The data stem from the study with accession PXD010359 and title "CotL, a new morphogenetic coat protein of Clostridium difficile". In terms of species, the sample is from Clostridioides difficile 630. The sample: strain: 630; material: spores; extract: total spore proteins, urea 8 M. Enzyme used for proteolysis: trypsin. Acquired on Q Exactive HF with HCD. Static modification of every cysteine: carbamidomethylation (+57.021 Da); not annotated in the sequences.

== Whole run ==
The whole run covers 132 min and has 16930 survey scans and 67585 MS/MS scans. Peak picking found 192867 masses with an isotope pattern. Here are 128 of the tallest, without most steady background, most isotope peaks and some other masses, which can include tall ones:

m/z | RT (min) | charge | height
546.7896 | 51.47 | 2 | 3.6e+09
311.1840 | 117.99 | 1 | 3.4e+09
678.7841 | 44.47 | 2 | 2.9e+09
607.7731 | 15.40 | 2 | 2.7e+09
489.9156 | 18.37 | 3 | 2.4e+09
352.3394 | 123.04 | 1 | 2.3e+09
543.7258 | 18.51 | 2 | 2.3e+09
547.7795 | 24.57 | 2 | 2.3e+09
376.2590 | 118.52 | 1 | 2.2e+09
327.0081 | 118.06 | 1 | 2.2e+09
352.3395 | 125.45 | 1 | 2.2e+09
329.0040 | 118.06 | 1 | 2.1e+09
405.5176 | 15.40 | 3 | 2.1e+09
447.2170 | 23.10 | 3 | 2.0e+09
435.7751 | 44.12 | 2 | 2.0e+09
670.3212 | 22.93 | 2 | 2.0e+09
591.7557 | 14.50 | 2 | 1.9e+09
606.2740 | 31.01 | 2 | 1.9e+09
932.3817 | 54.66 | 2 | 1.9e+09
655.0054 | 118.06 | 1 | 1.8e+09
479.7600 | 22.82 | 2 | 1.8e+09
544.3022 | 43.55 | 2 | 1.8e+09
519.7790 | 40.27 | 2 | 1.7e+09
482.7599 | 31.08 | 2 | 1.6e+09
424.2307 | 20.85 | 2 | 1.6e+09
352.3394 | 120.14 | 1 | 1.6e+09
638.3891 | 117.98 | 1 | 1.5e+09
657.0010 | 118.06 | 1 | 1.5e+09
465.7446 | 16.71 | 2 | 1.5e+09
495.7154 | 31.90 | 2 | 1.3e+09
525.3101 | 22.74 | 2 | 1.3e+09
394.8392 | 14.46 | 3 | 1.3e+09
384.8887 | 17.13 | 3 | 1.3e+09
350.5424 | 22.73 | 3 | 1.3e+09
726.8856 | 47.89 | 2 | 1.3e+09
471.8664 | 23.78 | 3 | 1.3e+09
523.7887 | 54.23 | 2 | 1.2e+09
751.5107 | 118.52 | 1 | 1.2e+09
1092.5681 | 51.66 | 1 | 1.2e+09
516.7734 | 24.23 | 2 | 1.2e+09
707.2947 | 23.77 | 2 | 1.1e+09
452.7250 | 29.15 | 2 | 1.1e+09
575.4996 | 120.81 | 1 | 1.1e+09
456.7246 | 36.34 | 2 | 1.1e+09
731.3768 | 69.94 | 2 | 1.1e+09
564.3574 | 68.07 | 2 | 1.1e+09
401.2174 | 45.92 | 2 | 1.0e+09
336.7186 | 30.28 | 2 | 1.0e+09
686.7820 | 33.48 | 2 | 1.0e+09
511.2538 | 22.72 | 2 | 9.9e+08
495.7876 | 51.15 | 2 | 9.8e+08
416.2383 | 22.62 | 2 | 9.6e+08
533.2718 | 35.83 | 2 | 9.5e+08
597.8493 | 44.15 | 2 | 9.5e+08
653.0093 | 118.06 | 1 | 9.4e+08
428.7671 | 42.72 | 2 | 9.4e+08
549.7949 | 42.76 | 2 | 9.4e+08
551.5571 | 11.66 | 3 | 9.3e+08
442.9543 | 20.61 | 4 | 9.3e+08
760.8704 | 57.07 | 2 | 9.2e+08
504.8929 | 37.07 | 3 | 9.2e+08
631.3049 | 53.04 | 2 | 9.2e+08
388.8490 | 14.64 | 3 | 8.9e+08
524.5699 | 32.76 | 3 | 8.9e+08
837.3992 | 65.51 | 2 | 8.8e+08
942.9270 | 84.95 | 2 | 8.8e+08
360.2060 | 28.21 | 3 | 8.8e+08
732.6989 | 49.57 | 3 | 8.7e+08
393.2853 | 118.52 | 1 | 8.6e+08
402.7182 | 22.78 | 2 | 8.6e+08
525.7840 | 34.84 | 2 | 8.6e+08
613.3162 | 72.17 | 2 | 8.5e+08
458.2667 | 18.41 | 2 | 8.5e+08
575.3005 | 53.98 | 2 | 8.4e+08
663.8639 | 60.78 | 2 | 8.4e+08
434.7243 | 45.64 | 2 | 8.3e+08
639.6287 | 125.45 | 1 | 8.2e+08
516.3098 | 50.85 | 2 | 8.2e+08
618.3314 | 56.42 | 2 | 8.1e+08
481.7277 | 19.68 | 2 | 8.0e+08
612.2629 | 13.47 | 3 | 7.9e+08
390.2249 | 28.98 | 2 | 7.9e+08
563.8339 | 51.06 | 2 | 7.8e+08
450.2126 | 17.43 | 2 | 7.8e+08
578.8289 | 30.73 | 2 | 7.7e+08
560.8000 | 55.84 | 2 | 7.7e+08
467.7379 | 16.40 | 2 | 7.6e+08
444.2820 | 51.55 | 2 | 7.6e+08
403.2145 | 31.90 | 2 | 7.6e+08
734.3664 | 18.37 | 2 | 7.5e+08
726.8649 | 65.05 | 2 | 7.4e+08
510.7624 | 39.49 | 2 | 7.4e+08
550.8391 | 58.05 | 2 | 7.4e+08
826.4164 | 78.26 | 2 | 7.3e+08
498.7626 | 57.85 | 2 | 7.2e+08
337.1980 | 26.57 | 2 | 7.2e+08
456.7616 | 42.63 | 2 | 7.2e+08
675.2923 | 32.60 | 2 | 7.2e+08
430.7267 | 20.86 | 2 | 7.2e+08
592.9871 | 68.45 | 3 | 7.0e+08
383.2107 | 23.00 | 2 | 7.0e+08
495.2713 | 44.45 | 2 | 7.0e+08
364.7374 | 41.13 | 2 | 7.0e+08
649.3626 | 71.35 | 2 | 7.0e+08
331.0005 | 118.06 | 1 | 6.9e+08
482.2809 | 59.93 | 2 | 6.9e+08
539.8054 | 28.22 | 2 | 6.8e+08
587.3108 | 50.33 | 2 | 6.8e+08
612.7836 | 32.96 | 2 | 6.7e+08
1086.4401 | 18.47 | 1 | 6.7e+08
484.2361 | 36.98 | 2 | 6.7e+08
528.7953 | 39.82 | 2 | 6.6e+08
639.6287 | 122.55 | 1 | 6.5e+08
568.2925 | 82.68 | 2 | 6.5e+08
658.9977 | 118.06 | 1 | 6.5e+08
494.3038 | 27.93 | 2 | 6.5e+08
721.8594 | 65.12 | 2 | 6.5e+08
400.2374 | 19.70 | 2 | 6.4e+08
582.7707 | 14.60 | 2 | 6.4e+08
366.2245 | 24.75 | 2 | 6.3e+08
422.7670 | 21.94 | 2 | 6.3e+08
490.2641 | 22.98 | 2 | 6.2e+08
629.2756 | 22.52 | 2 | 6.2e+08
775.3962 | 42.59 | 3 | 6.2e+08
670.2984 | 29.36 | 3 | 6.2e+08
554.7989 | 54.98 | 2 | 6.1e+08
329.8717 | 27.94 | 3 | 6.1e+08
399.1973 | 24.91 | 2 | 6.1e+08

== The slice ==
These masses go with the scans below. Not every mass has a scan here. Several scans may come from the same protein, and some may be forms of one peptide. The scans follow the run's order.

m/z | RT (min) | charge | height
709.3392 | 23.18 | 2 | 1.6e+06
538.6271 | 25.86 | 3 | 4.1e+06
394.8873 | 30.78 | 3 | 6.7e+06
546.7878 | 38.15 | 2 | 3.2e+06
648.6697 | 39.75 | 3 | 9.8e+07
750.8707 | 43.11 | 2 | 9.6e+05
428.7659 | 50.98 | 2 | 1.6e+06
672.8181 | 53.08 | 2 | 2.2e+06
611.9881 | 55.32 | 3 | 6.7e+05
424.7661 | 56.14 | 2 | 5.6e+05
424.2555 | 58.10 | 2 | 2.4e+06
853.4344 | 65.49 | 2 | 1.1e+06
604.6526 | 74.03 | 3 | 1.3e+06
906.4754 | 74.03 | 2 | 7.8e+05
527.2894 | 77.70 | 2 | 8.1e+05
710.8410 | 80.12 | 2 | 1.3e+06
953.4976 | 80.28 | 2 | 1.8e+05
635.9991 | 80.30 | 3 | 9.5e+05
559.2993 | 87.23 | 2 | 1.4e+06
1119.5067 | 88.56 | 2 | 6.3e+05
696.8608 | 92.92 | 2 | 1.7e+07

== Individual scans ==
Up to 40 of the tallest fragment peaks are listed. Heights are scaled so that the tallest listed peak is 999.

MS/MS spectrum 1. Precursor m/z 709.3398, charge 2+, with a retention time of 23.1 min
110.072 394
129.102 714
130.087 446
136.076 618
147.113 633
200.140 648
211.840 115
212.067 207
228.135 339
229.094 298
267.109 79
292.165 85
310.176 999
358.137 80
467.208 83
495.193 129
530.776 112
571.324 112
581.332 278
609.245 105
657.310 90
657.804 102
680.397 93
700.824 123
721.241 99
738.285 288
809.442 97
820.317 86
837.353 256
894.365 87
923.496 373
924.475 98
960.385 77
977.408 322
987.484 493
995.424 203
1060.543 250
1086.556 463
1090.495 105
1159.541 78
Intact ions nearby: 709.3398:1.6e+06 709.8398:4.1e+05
Peaks accounted for:
y1+	147.11
y2+	310.18
y5+	581.33
y6+	680.40
y7+	809.44
y8+	923.50
y9+	1060.54
y9++	530.78
b2+	229.09
b3+	358.14
b4+	495.19
b5+	609.25
b6+	738.29
b7+	837.35
b8+	894.37
b9+	995.42
y1-H2O+	129.10
y1-NH3+	130.09
y2-H2O+	292.17
b2-NH3+	212.07
b7-NH3+	820.32
b9-H2O+	977.41
b10-H2O+	1090.50
precursor-NH3++	700.82
int EH	267.11
imm H	110.07
imm Y	136.08
Peptide: NNEHNEVGTIYK
Confidence in the match: almost certain, 99%
Not ruled out: n/a
Protein: tRNA 2-selenouridine synthase,selenophosphate-dependent Rhodanese-like domain protein (CD630_13250, Q18BI8)

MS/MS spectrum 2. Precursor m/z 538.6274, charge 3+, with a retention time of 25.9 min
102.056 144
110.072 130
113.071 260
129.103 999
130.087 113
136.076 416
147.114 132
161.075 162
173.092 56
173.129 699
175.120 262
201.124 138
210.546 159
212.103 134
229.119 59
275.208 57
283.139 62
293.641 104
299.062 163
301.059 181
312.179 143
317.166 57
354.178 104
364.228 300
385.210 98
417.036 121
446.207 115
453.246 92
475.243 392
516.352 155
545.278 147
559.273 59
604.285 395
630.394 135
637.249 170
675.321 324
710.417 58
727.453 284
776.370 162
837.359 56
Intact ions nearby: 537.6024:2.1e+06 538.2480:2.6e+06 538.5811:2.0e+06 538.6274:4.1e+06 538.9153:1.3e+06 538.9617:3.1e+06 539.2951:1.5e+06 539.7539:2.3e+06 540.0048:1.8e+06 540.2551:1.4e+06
Peaks accounted for: none made
Peptide: unknown

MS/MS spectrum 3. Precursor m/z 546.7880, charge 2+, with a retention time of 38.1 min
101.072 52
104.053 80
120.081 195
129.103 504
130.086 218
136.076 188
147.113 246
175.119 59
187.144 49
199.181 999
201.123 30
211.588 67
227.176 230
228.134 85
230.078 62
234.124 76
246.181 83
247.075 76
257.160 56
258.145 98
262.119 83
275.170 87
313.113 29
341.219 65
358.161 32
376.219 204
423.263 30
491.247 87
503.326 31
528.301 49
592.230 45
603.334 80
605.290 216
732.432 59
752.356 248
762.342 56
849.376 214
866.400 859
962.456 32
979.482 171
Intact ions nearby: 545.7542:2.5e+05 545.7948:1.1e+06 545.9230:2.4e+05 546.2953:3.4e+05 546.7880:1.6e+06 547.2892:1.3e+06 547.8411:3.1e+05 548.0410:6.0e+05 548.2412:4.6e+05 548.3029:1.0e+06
Peaks accounted for:
y1+	147.11
y2+	275.17
y3+	376.22
y4+	491.25
y5+	605.29
y6+	752.36
y7+	866.40
y8+	979.48
b2+	227.18
b3+	341.22
y1-H2O+	129.10
y1-NH3+	130.09
y2-H2O+	257.16
y2-NH3+	258.15
y7-NH3+	849.38
y8-NH3+	962.46
a2+	199.18
int IN	228.13
int ND	230.08
int NF-CO	234.12
int NF	262.12
imm Q	101.07
imm F	120.08
Peptide: IINFNDTQK
Confidence in the match: almost certain, 99%
Not ruled out: n/a
Protein: tRNA 2-selenouridine synthase,selenophosphate-dependent Rhodanese-like domain protein (CD630_13250, Q18BI8)

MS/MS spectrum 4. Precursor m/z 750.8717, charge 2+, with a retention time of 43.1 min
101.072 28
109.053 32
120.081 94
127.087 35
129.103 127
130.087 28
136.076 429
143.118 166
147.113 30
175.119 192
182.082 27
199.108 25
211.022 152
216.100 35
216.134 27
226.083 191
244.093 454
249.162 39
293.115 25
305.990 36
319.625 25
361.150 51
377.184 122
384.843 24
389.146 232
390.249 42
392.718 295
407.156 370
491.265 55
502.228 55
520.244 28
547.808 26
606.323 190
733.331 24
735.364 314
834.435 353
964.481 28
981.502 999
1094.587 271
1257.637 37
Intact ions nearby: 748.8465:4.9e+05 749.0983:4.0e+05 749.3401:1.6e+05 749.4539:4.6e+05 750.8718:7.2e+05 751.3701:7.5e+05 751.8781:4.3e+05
Peaks accounted for:
y1+	175.12
y3+	390.25
y5+	606.32
y6+	735.36
y7+	834.44
y8+	981.50
y9+	1094.59
y10+	1257.64
b2+	244.09
b3+	407.16
b4+	520.24
y8-NH3+	964.48
b2-H2O+	226.08
b3-H2O+	389.15
b4-H2O+	502.23
a2+	216.10
int SK	216.13
imm F	120.08
imm Y	136.08
Peptide: ENYIFVESESKR
Confidence in the match: almost certain, 99%
Not ruled out: n/a
Protein: tRNA 2-selenouridine synthase,selenophosphate-dependent Rhodanese-like domain protein (CD630_13250, Q18BI8)

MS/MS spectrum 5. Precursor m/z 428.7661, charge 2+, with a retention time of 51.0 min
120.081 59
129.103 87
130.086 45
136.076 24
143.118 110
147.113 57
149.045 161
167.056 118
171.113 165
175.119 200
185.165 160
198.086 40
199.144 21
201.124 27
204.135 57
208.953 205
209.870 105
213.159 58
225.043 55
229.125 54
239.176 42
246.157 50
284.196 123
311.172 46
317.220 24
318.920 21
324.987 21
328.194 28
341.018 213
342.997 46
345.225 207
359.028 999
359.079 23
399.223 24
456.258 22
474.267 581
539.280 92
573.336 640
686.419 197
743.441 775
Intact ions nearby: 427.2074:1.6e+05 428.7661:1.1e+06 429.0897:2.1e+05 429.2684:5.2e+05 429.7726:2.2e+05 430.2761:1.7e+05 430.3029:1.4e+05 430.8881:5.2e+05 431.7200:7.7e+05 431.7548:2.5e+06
Peaks accounted for:
y1+	175.12
y2+	246.16
y3+	345.23
y4+	474.27
y5+	573.34
y6+	686.42
y7+	743.44
b2+	171.11
b3+	284.20
y4-H2O+	456.26
a2+	143.12
int LV-CO	185.17
int LV	213.16
int GLVE	399.22
Peptide: LGLVEVAR
Confidence in the match: almost certain, 99%
Not ruled out: n/a
Protein: Ribonuclease G (RNase G) (Cytoplasmic axial filament protein) (rng, Q18B21)

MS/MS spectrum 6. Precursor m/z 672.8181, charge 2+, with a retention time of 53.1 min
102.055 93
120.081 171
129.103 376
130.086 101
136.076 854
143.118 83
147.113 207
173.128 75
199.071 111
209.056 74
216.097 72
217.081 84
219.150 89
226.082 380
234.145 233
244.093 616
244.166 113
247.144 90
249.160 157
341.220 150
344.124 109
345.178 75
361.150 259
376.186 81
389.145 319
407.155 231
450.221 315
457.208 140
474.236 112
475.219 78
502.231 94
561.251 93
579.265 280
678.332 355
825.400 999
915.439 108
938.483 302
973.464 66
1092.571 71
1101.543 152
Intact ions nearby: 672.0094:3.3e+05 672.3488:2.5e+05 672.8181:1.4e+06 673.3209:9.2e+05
Against scan 4, this peptide measures about 156.11 Da lighter. The peaks in common include scan 4's b2+ and b3+. Shifted by that mass: scan 4's y3+ to 234.15 (y2+ here), y5+ to 450.22 (y4+ here), y6+ to 579.27 (y5+ here), y7+ to 678.33 (y6+ here), y8+ to 825.40 (y7+ here).
Peaks accounted for:
y1+	147.11
y2+	234.15
y4+	450.22
y5+	579.27
y6+	678.33
y7+	825.40
y8+	938.48
y9+	1101.54
b2+	244.09
b3+	407.16
y1-H2O+	129.10
y1-NH3+	130.09
y3-H2O+	345.18
y5-H2O+	561.25
b2-H2O+	226.08
b3-H2O+	389.15
b4-H2O+	502.23
a1+	102.06
a2+	216.10
int ES-H2O	199.07
int ES	217.08
int FV-CO	219.15
int FV	247.14
int FVE	376.19
imm F	120.08
imm Y	136.08
Peptide: ENYIFVESESK
Confidence in the match: almost certain, 99%
Not ruled out: n/a
Protein: tRNA 2-selenouridine synthase,selenophosphate-dependent Rhodanese-like domain protein (CD630_13250, Q18BI8)

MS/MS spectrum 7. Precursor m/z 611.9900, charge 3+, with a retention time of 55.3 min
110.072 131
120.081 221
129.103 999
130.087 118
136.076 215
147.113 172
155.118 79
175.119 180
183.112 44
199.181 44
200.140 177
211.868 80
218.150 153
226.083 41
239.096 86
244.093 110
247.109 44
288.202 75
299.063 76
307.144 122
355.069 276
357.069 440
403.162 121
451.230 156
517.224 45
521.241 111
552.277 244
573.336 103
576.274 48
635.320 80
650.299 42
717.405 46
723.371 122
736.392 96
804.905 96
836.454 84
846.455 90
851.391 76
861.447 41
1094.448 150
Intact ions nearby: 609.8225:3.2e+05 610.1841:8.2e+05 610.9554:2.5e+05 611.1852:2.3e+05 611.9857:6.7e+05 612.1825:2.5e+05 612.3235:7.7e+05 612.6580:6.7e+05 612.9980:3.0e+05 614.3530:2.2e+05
Peaks accounted for:
y1+	147.11
y2+	218.15
y7+	723.37
y8+	836.45
b2+	200.14
b9+	861.45
y1-H2O+	129.10
y1-NH3+	130.09
b2-NH3+	183.11
imm H	110.07
imm F	120.08
Peptide: KAATFGAVDHLSLMSSAK
Confidence in the match: highly likely, 90%
Not ruled out: n/a
Protein: ABC-type transport system, sugar-family extracellular solute-binding protein (CD630_25500, Q182N7)

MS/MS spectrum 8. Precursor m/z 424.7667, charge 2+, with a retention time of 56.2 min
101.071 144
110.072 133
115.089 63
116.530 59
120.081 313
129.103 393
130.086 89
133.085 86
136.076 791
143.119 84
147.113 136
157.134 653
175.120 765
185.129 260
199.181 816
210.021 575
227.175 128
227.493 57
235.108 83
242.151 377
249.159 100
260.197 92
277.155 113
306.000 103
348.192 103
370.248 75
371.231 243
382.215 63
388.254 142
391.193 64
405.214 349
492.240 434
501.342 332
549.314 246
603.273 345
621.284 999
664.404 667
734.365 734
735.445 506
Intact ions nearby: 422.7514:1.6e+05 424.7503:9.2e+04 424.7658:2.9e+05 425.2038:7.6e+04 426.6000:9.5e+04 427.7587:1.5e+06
Peaks accounted for:
y1+	147.11
y2+	260.20
y3+	388.25
y4+	501.34
y5+	664.40
y6+	735.45
b2+	185.13
b3+	348.19
y1-H2O+	129.10
y1-NH3+	130.09
y3-H2O+	370.25
y3-NH3+	371.23
a2+	157.13
int YLQ	405.21
imm Q	101.07
imm Y	136.08
Peptide: LAYLQLK
Confidence in the match: almost certain, 99%
Not ruled out: n/a
Protein: Ribonuclease G (RNase G) (Cytoplasmic axial filament protein) (rng, Q18B21)

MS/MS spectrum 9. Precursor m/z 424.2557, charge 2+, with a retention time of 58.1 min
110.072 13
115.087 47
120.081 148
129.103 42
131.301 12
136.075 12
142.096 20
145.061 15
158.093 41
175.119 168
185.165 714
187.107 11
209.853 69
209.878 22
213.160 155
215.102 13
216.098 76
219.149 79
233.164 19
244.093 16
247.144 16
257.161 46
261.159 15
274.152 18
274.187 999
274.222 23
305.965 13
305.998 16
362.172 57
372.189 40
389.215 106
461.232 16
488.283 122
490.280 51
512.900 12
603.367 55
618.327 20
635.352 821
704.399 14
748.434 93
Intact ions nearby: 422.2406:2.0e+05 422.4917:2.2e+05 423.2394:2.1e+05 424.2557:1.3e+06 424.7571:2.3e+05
Peaks accounted for:
y1+	175.12
y2+	274.19
y3+	389.22
y4+	488.28
y5+	635.35
y6+	748.43
b2+	213.16
y1-NH3+	158.09
y2-NH3+	257.16
y3-NH3+	372.19
y5-NH3+	618.33
a2+	185.17
int VD-CO	187.11
int VD	215.10
int FV-CO	219.15
int IF-CO	233.16
int FV	247.14
int IF	261.16
int FVD	362.17
imm F	120.08
Peptide: VIFVDVR
Confidence in the match: almost certain, 99%
Not ruled out: n/a
Protein: tRNA 2-selenouridine synthase,selenophosphate-dependent Rhodanese-like domain protein (CD630_13250, Q18BI8)

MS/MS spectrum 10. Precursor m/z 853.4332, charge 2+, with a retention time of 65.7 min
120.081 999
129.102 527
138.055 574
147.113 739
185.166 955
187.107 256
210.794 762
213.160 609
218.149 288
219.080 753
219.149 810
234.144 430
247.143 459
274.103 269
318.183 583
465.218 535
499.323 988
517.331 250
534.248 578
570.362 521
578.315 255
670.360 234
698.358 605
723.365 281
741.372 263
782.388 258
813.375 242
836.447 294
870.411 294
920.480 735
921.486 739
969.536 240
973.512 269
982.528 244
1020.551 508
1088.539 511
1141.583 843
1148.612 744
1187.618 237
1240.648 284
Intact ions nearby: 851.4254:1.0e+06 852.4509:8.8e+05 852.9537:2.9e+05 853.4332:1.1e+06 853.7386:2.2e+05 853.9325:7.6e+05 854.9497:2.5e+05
Relative to scan 7, this peptide measures about 128.10 Da lighter. Recurring here: that scan's y1+, y2+, y7+ and y8+.
Peaks accounted for:
y1+	147.11
y2+	218.15
y7+	723.37
y8+	836.45
y9+	973.51
y10+	1088.54
y11+	1187.62
y15++	782.39
b9+	870.41
y1-H2O+	129.10
y12-H2O+	1240.65
imm F	120.08
Peptide: AATFGAVDHLSLMSSAK
Confidence in the match: almost certain, 98%
Not ruled out: n/a
Protein: ABC-type transport system, sugar-family extracellular solute-binding protein (CD630_25500, Q182N7)
Further peaks fit a co-eluting peptide: FVAM[+15.9949]VGDGINDAPALAK/2 at m/z 852.93, with b2+ 247.14, b3+ 318.18, b4+ 465.22, y5+ 499.32, y6+ 570.36, y10+ 969.54, y12+ 1141.58

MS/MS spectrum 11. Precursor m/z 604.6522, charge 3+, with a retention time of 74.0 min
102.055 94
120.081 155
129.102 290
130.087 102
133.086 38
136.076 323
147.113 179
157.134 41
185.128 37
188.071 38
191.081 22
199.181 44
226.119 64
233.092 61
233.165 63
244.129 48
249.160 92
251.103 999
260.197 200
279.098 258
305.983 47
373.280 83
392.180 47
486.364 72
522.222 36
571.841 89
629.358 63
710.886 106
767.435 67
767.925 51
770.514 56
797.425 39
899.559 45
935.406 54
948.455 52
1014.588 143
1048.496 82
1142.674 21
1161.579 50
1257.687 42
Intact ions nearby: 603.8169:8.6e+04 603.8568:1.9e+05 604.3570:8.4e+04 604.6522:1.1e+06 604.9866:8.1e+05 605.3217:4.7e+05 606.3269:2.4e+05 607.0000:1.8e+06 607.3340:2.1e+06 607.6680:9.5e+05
Peaks accounted for:
y1+	147.11
y2+	260.20
y3+	373.28
y4+	486.36
y7+	770.51
y8+	899.56
y9+	1014.59
y10+	1142.67
y10++	571.84
y11+	1257.69
y11++	629.36
y12++	710.89
y13++	767.44
b2+	279.10
b3+	392.18
y1-H2O+	129.10
y1-NH3+	130.09
a2+	251.10
int DK	244.13
int YDKD	522.22
imm E	102.06
imm Y	136.08
Peptide: DYIYDKDEGNILILK
Confidence in the match: almost certain, 99%
Not ruled out: n/a
Protein: tRNA 2-selenouridine synthase,selenophosphate-dependent Rhodanese-like domain protein (CD630_13250, Q18BI8)

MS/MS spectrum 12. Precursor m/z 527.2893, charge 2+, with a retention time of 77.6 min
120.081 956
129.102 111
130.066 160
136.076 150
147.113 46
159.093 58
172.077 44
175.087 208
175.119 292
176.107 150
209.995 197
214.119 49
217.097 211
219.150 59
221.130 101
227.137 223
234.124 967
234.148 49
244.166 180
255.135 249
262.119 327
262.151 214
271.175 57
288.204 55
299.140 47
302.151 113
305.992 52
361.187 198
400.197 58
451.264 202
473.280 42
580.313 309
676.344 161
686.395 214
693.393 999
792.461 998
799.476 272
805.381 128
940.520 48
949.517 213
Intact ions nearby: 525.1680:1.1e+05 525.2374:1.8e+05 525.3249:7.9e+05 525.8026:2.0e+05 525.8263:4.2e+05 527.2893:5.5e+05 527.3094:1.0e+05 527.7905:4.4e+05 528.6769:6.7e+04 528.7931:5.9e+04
Peaks accounted for:
y1+	175.12
y2+	288.20
y3+	451.26
y4+	580.31
y5+	693.39
y6+	792.46
b2+	262.12
b3+	361.19
y2-NH3+	271.18
a2+	234.12
imm F	120.08
imm Y	136.08
Peptide: NFVLEYLR
Confidence in the match: almost certain, 99%
Not ruled out: n/a
Protein: tRNA 2-selenouridine synthase,selenophosphate-dependent Rhodanese-like domain protein (CD630_13250, Q18BI8)

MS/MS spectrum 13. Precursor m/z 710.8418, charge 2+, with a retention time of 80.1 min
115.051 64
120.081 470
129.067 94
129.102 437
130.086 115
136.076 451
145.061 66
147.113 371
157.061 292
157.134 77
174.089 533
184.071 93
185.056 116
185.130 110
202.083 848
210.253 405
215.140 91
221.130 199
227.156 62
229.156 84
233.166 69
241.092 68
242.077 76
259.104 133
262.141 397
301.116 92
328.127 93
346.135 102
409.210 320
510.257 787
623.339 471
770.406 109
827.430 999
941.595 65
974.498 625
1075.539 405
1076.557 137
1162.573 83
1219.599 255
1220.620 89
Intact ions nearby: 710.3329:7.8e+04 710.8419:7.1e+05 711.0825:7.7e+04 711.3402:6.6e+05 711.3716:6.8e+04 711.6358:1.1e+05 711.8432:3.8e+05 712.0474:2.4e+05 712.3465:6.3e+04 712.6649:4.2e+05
Peaks accounted for:
y1+	147.11
y2+	262.14
y3+	409.21
y4+	510.26
y5+	623.34
y6+	770.41
y7+	827.43
y8+	974.50
y9+	1075.54
y10+	1162.57
y11+	1219.60
b2+	202.08
b3+	259.10
b4+	346.14
y1-H2O+	129.10
y1-NH3+	130.09
b2-H2O+	184.07
b2-NH3+	185.06
b3-H2O+	241.09
b3-NH3+	242.08
b4-H2O+	328.13
a2+	174.09
int SG	145.06
int IT	215.14
imm F	120.08
Peptide: NSGSTFGFITFDK
Confidence in the match: almost certain, 99%
Not ruled out: n/a
Protein: tRNA 2-selenouridine synthase,selenophosphate-dependent Rhodanese-like domain protein (CD630_13250, Q18BI8)

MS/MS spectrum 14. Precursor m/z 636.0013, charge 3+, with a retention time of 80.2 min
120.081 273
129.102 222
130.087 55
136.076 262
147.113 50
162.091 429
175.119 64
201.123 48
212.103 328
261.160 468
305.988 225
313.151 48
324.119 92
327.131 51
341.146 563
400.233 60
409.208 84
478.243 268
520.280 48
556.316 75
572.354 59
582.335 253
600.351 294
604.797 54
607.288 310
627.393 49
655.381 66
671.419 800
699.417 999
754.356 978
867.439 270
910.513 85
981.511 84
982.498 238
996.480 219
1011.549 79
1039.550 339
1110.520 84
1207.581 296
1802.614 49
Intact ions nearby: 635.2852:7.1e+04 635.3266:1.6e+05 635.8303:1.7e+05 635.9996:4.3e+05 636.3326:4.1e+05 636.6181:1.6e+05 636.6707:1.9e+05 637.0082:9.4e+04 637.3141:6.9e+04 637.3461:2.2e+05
Peaks accounted for:
y1+	175.12
y4+	478.24
y5+	607.29
y6+	754.36
y7+	867.44
y8+	996.48
y9+	1110.52
y10+	1207.58
b4+	400.23
b6+	600.35
b7+	699.42
b9+	910.51
b10+	1039.55
b10++	520.28
b6-H2O+	582.34
a6+	572.35
a7+	671.42
int VT	201.12
int PN	212.10
int IF	261.16
int PNE	341.15
imm F	120.08
Peptide: RVGSVTVPNEIFEAMTR
Confidence in the match: almost certain, 99%
Not ruled out: n/a
Protein: tRNA 2-selenouridine synthase,selenophosphate-dependent Rhodanese-like domain protein (CD630_13250, Q18BI8)

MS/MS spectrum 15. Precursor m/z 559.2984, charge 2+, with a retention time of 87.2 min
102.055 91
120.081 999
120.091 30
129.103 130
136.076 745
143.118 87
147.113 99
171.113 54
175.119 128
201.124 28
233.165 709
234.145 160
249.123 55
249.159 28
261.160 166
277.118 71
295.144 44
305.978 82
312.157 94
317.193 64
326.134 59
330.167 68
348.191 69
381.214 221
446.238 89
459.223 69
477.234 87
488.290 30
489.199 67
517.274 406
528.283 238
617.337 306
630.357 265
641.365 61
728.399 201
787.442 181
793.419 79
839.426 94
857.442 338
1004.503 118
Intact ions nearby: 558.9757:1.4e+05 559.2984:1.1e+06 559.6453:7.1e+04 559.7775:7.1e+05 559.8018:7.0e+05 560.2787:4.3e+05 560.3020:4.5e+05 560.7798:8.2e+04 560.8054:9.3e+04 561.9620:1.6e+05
Peaks accounted for:
y1+	147.11
y2+	234.15
y3+	381.21
y4+	528.28
y5+	641.37
y6+	728.40
y7+	857.44
y8+	1004.50
b2+	261.16
b4+	477.23
y1-H2O+	129.10
y7-H2O+	839.43
b4-H2O+	459.22
a2+	233.17
int SI	201.12
int FE-CO	249.12
int FE	277.12
int FF	295.14
int ESI-H2O	312.16
int ESI	330.17
int SIF	348.19
imm E	102.06
imm F	120.08
Peptide: LFESIFFSK
Confidence in the match: almost certain, 99%
Not ruled out: n/a
Protein: tRNA 2-selenouridine synthase,selenophosphate-dependent Rhodanese-like domain protein (CD630_13250, Q18BI8)

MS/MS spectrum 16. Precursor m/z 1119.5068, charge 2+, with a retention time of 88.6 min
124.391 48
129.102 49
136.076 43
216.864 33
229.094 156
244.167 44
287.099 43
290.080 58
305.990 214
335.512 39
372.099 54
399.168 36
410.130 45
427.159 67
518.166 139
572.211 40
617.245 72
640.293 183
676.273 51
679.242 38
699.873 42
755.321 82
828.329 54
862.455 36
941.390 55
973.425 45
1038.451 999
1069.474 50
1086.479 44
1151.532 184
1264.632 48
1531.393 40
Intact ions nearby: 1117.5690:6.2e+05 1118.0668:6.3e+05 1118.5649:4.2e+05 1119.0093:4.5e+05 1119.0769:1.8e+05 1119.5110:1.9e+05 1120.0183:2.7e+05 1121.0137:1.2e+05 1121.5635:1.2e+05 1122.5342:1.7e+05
Peaks accounted for:
y5+	640.29
y6+	755.32
y7+	941.39
y8+	1038.45
y9+	1151.53
y10+	1264.63
b2+	229.09
b4+	518.17
b5+	617.25
b9+	1086.48
y1-H2O+	129.10
b3-NH3+	372.10
b7-NH3+	828.33
b9-NH3+	1069.47
int CE	290.08
int PWD	399.17
int PWDNY	676.27
imm Y	136.08
Peptide: NNCEVDLQIIPWDNYSEK via the M+1 peak
Confidence in the match: highly likely, 85%
Not ruled out: n/a
Protein: ABC-type transport system, sugar-family extracellular solute-binding protein (CD630_25500, Q182N7)

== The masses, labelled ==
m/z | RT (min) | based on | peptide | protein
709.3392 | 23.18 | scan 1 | NNEHNEVGTIYK | tRNA 2-selenouridine synthase,selenophosphate-dependent Rhodanese-like domain protein (Q18BI8)
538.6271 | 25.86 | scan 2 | unassigned | -
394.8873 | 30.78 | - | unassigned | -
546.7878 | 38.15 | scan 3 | IINFNDTQK | tRNA 2-selenouridine synthase,selenophosphate-dependent Rhodanese-like domain protein (Q18BI8)
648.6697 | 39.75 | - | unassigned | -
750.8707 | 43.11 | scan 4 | ENYIFVESESKR | tRNA 2-selenouridine synthase,selenophosphate-dependent Rhodanese-like domain protein (Q18BI8)
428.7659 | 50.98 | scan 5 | LGLVEVAR | rng
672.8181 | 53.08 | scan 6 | ENYIFVESESK | tRNA 2-selenouridine synthase,selenophosphate-dependent Rhodanese-like domain protein (Q18BI8)
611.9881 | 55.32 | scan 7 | KAATFGAVDHLSLMSSAK | ABC-type transport system, sugar-family extracellular solute-binding protein (Q182N7)
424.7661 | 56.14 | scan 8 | LAYLQLK | rng
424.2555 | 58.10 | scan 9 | VIFVDVR | tRNA 2-selenouridine synthase,selenophosphate-dependent Rhodanese-like domain protein (Q18BI8)
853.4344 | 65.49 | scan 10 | AATFGAVDHLSLMSSAK | ABC-type transport system, sugar-family extracellular solute-binding protein (Q182N7)
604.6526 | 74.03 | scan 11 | DYIYDKDEGNILILK | tRNA 2-selenouridine synthase,selenophosphate-dependent Rhodanese-like domain protein (Q18BI8)
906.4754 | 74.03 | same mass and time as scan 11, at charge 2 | DYIYDKDEGNILILK | tRNA 2-selenouridine synthase,selenophosphate-dependent Rhodanese-like domain protein (Q18BI8)
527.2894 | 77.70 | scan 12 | NFVLEYLR | tRNA 2-selenouridine synthase,selenophosphate-dependent Rhodanese-like domain protein (Q18BI8)
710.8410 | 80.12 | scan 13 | NSGSTFGFITFDK | tRNA 2-selenouridine synthase,selenophosphate-dependent Rhodanese-like domain protein (Q18BI8)
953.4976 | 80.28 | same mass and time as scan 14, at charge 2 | RVGSVTVPNEIFEAMTR | tRNA 2-selenouridine synthase,selenophosphate-dependent Rhodanese-like domain protein (Q18BI8)
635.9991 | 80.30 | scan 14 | RVGSVTVPNEIFEAMTR | tRNA 2-selenouridine synthase,selenophosphate-dependent Rhodanese-like domain protein (Q18BI8)
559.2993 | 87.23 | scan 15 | LFESIFFSK | tRNA 2-selenouridine synthase,selenophosphate-dependent Rhodanese-like domain protein (Q18BI8)
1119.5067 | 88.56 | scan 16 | NNCEVDLQIIPWDNYSEK via the M+1 peak | ABC-type transport system, sugar-family extracellular solute-binding protein (Q182N7)
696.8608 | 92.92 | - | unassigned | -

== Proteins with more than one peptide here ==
- Scans 1, 3, 4, 6, 9, 11, 12, 13, 14 and 15: 10 peptides of tRNA 2-selenouridine synthase,selenophosphate-dependent Rhodanese-like domain protein (CD630_13250, Q18BI8). These scans cover residues 15-21, 42-53, 126-133, 175-187, 199-235, 256-270 and 325-333 of its 352 residues.
- Scans 5 and 8: 2 peptides of Ribonuclease G (RNase G) (Cytoplasmic axial filament protein) (rng, Q18B21). These scans cover residues 64-70 and 360-367 of its 473 residues.
- Scans 7, 10 and 16: 3 peptides of ABC-type transport system, sugar-family extracellular solute-binding protein (CD630_25500, Q182N7). These scans cover residues 67-84 and 308-325 of its 425 residues.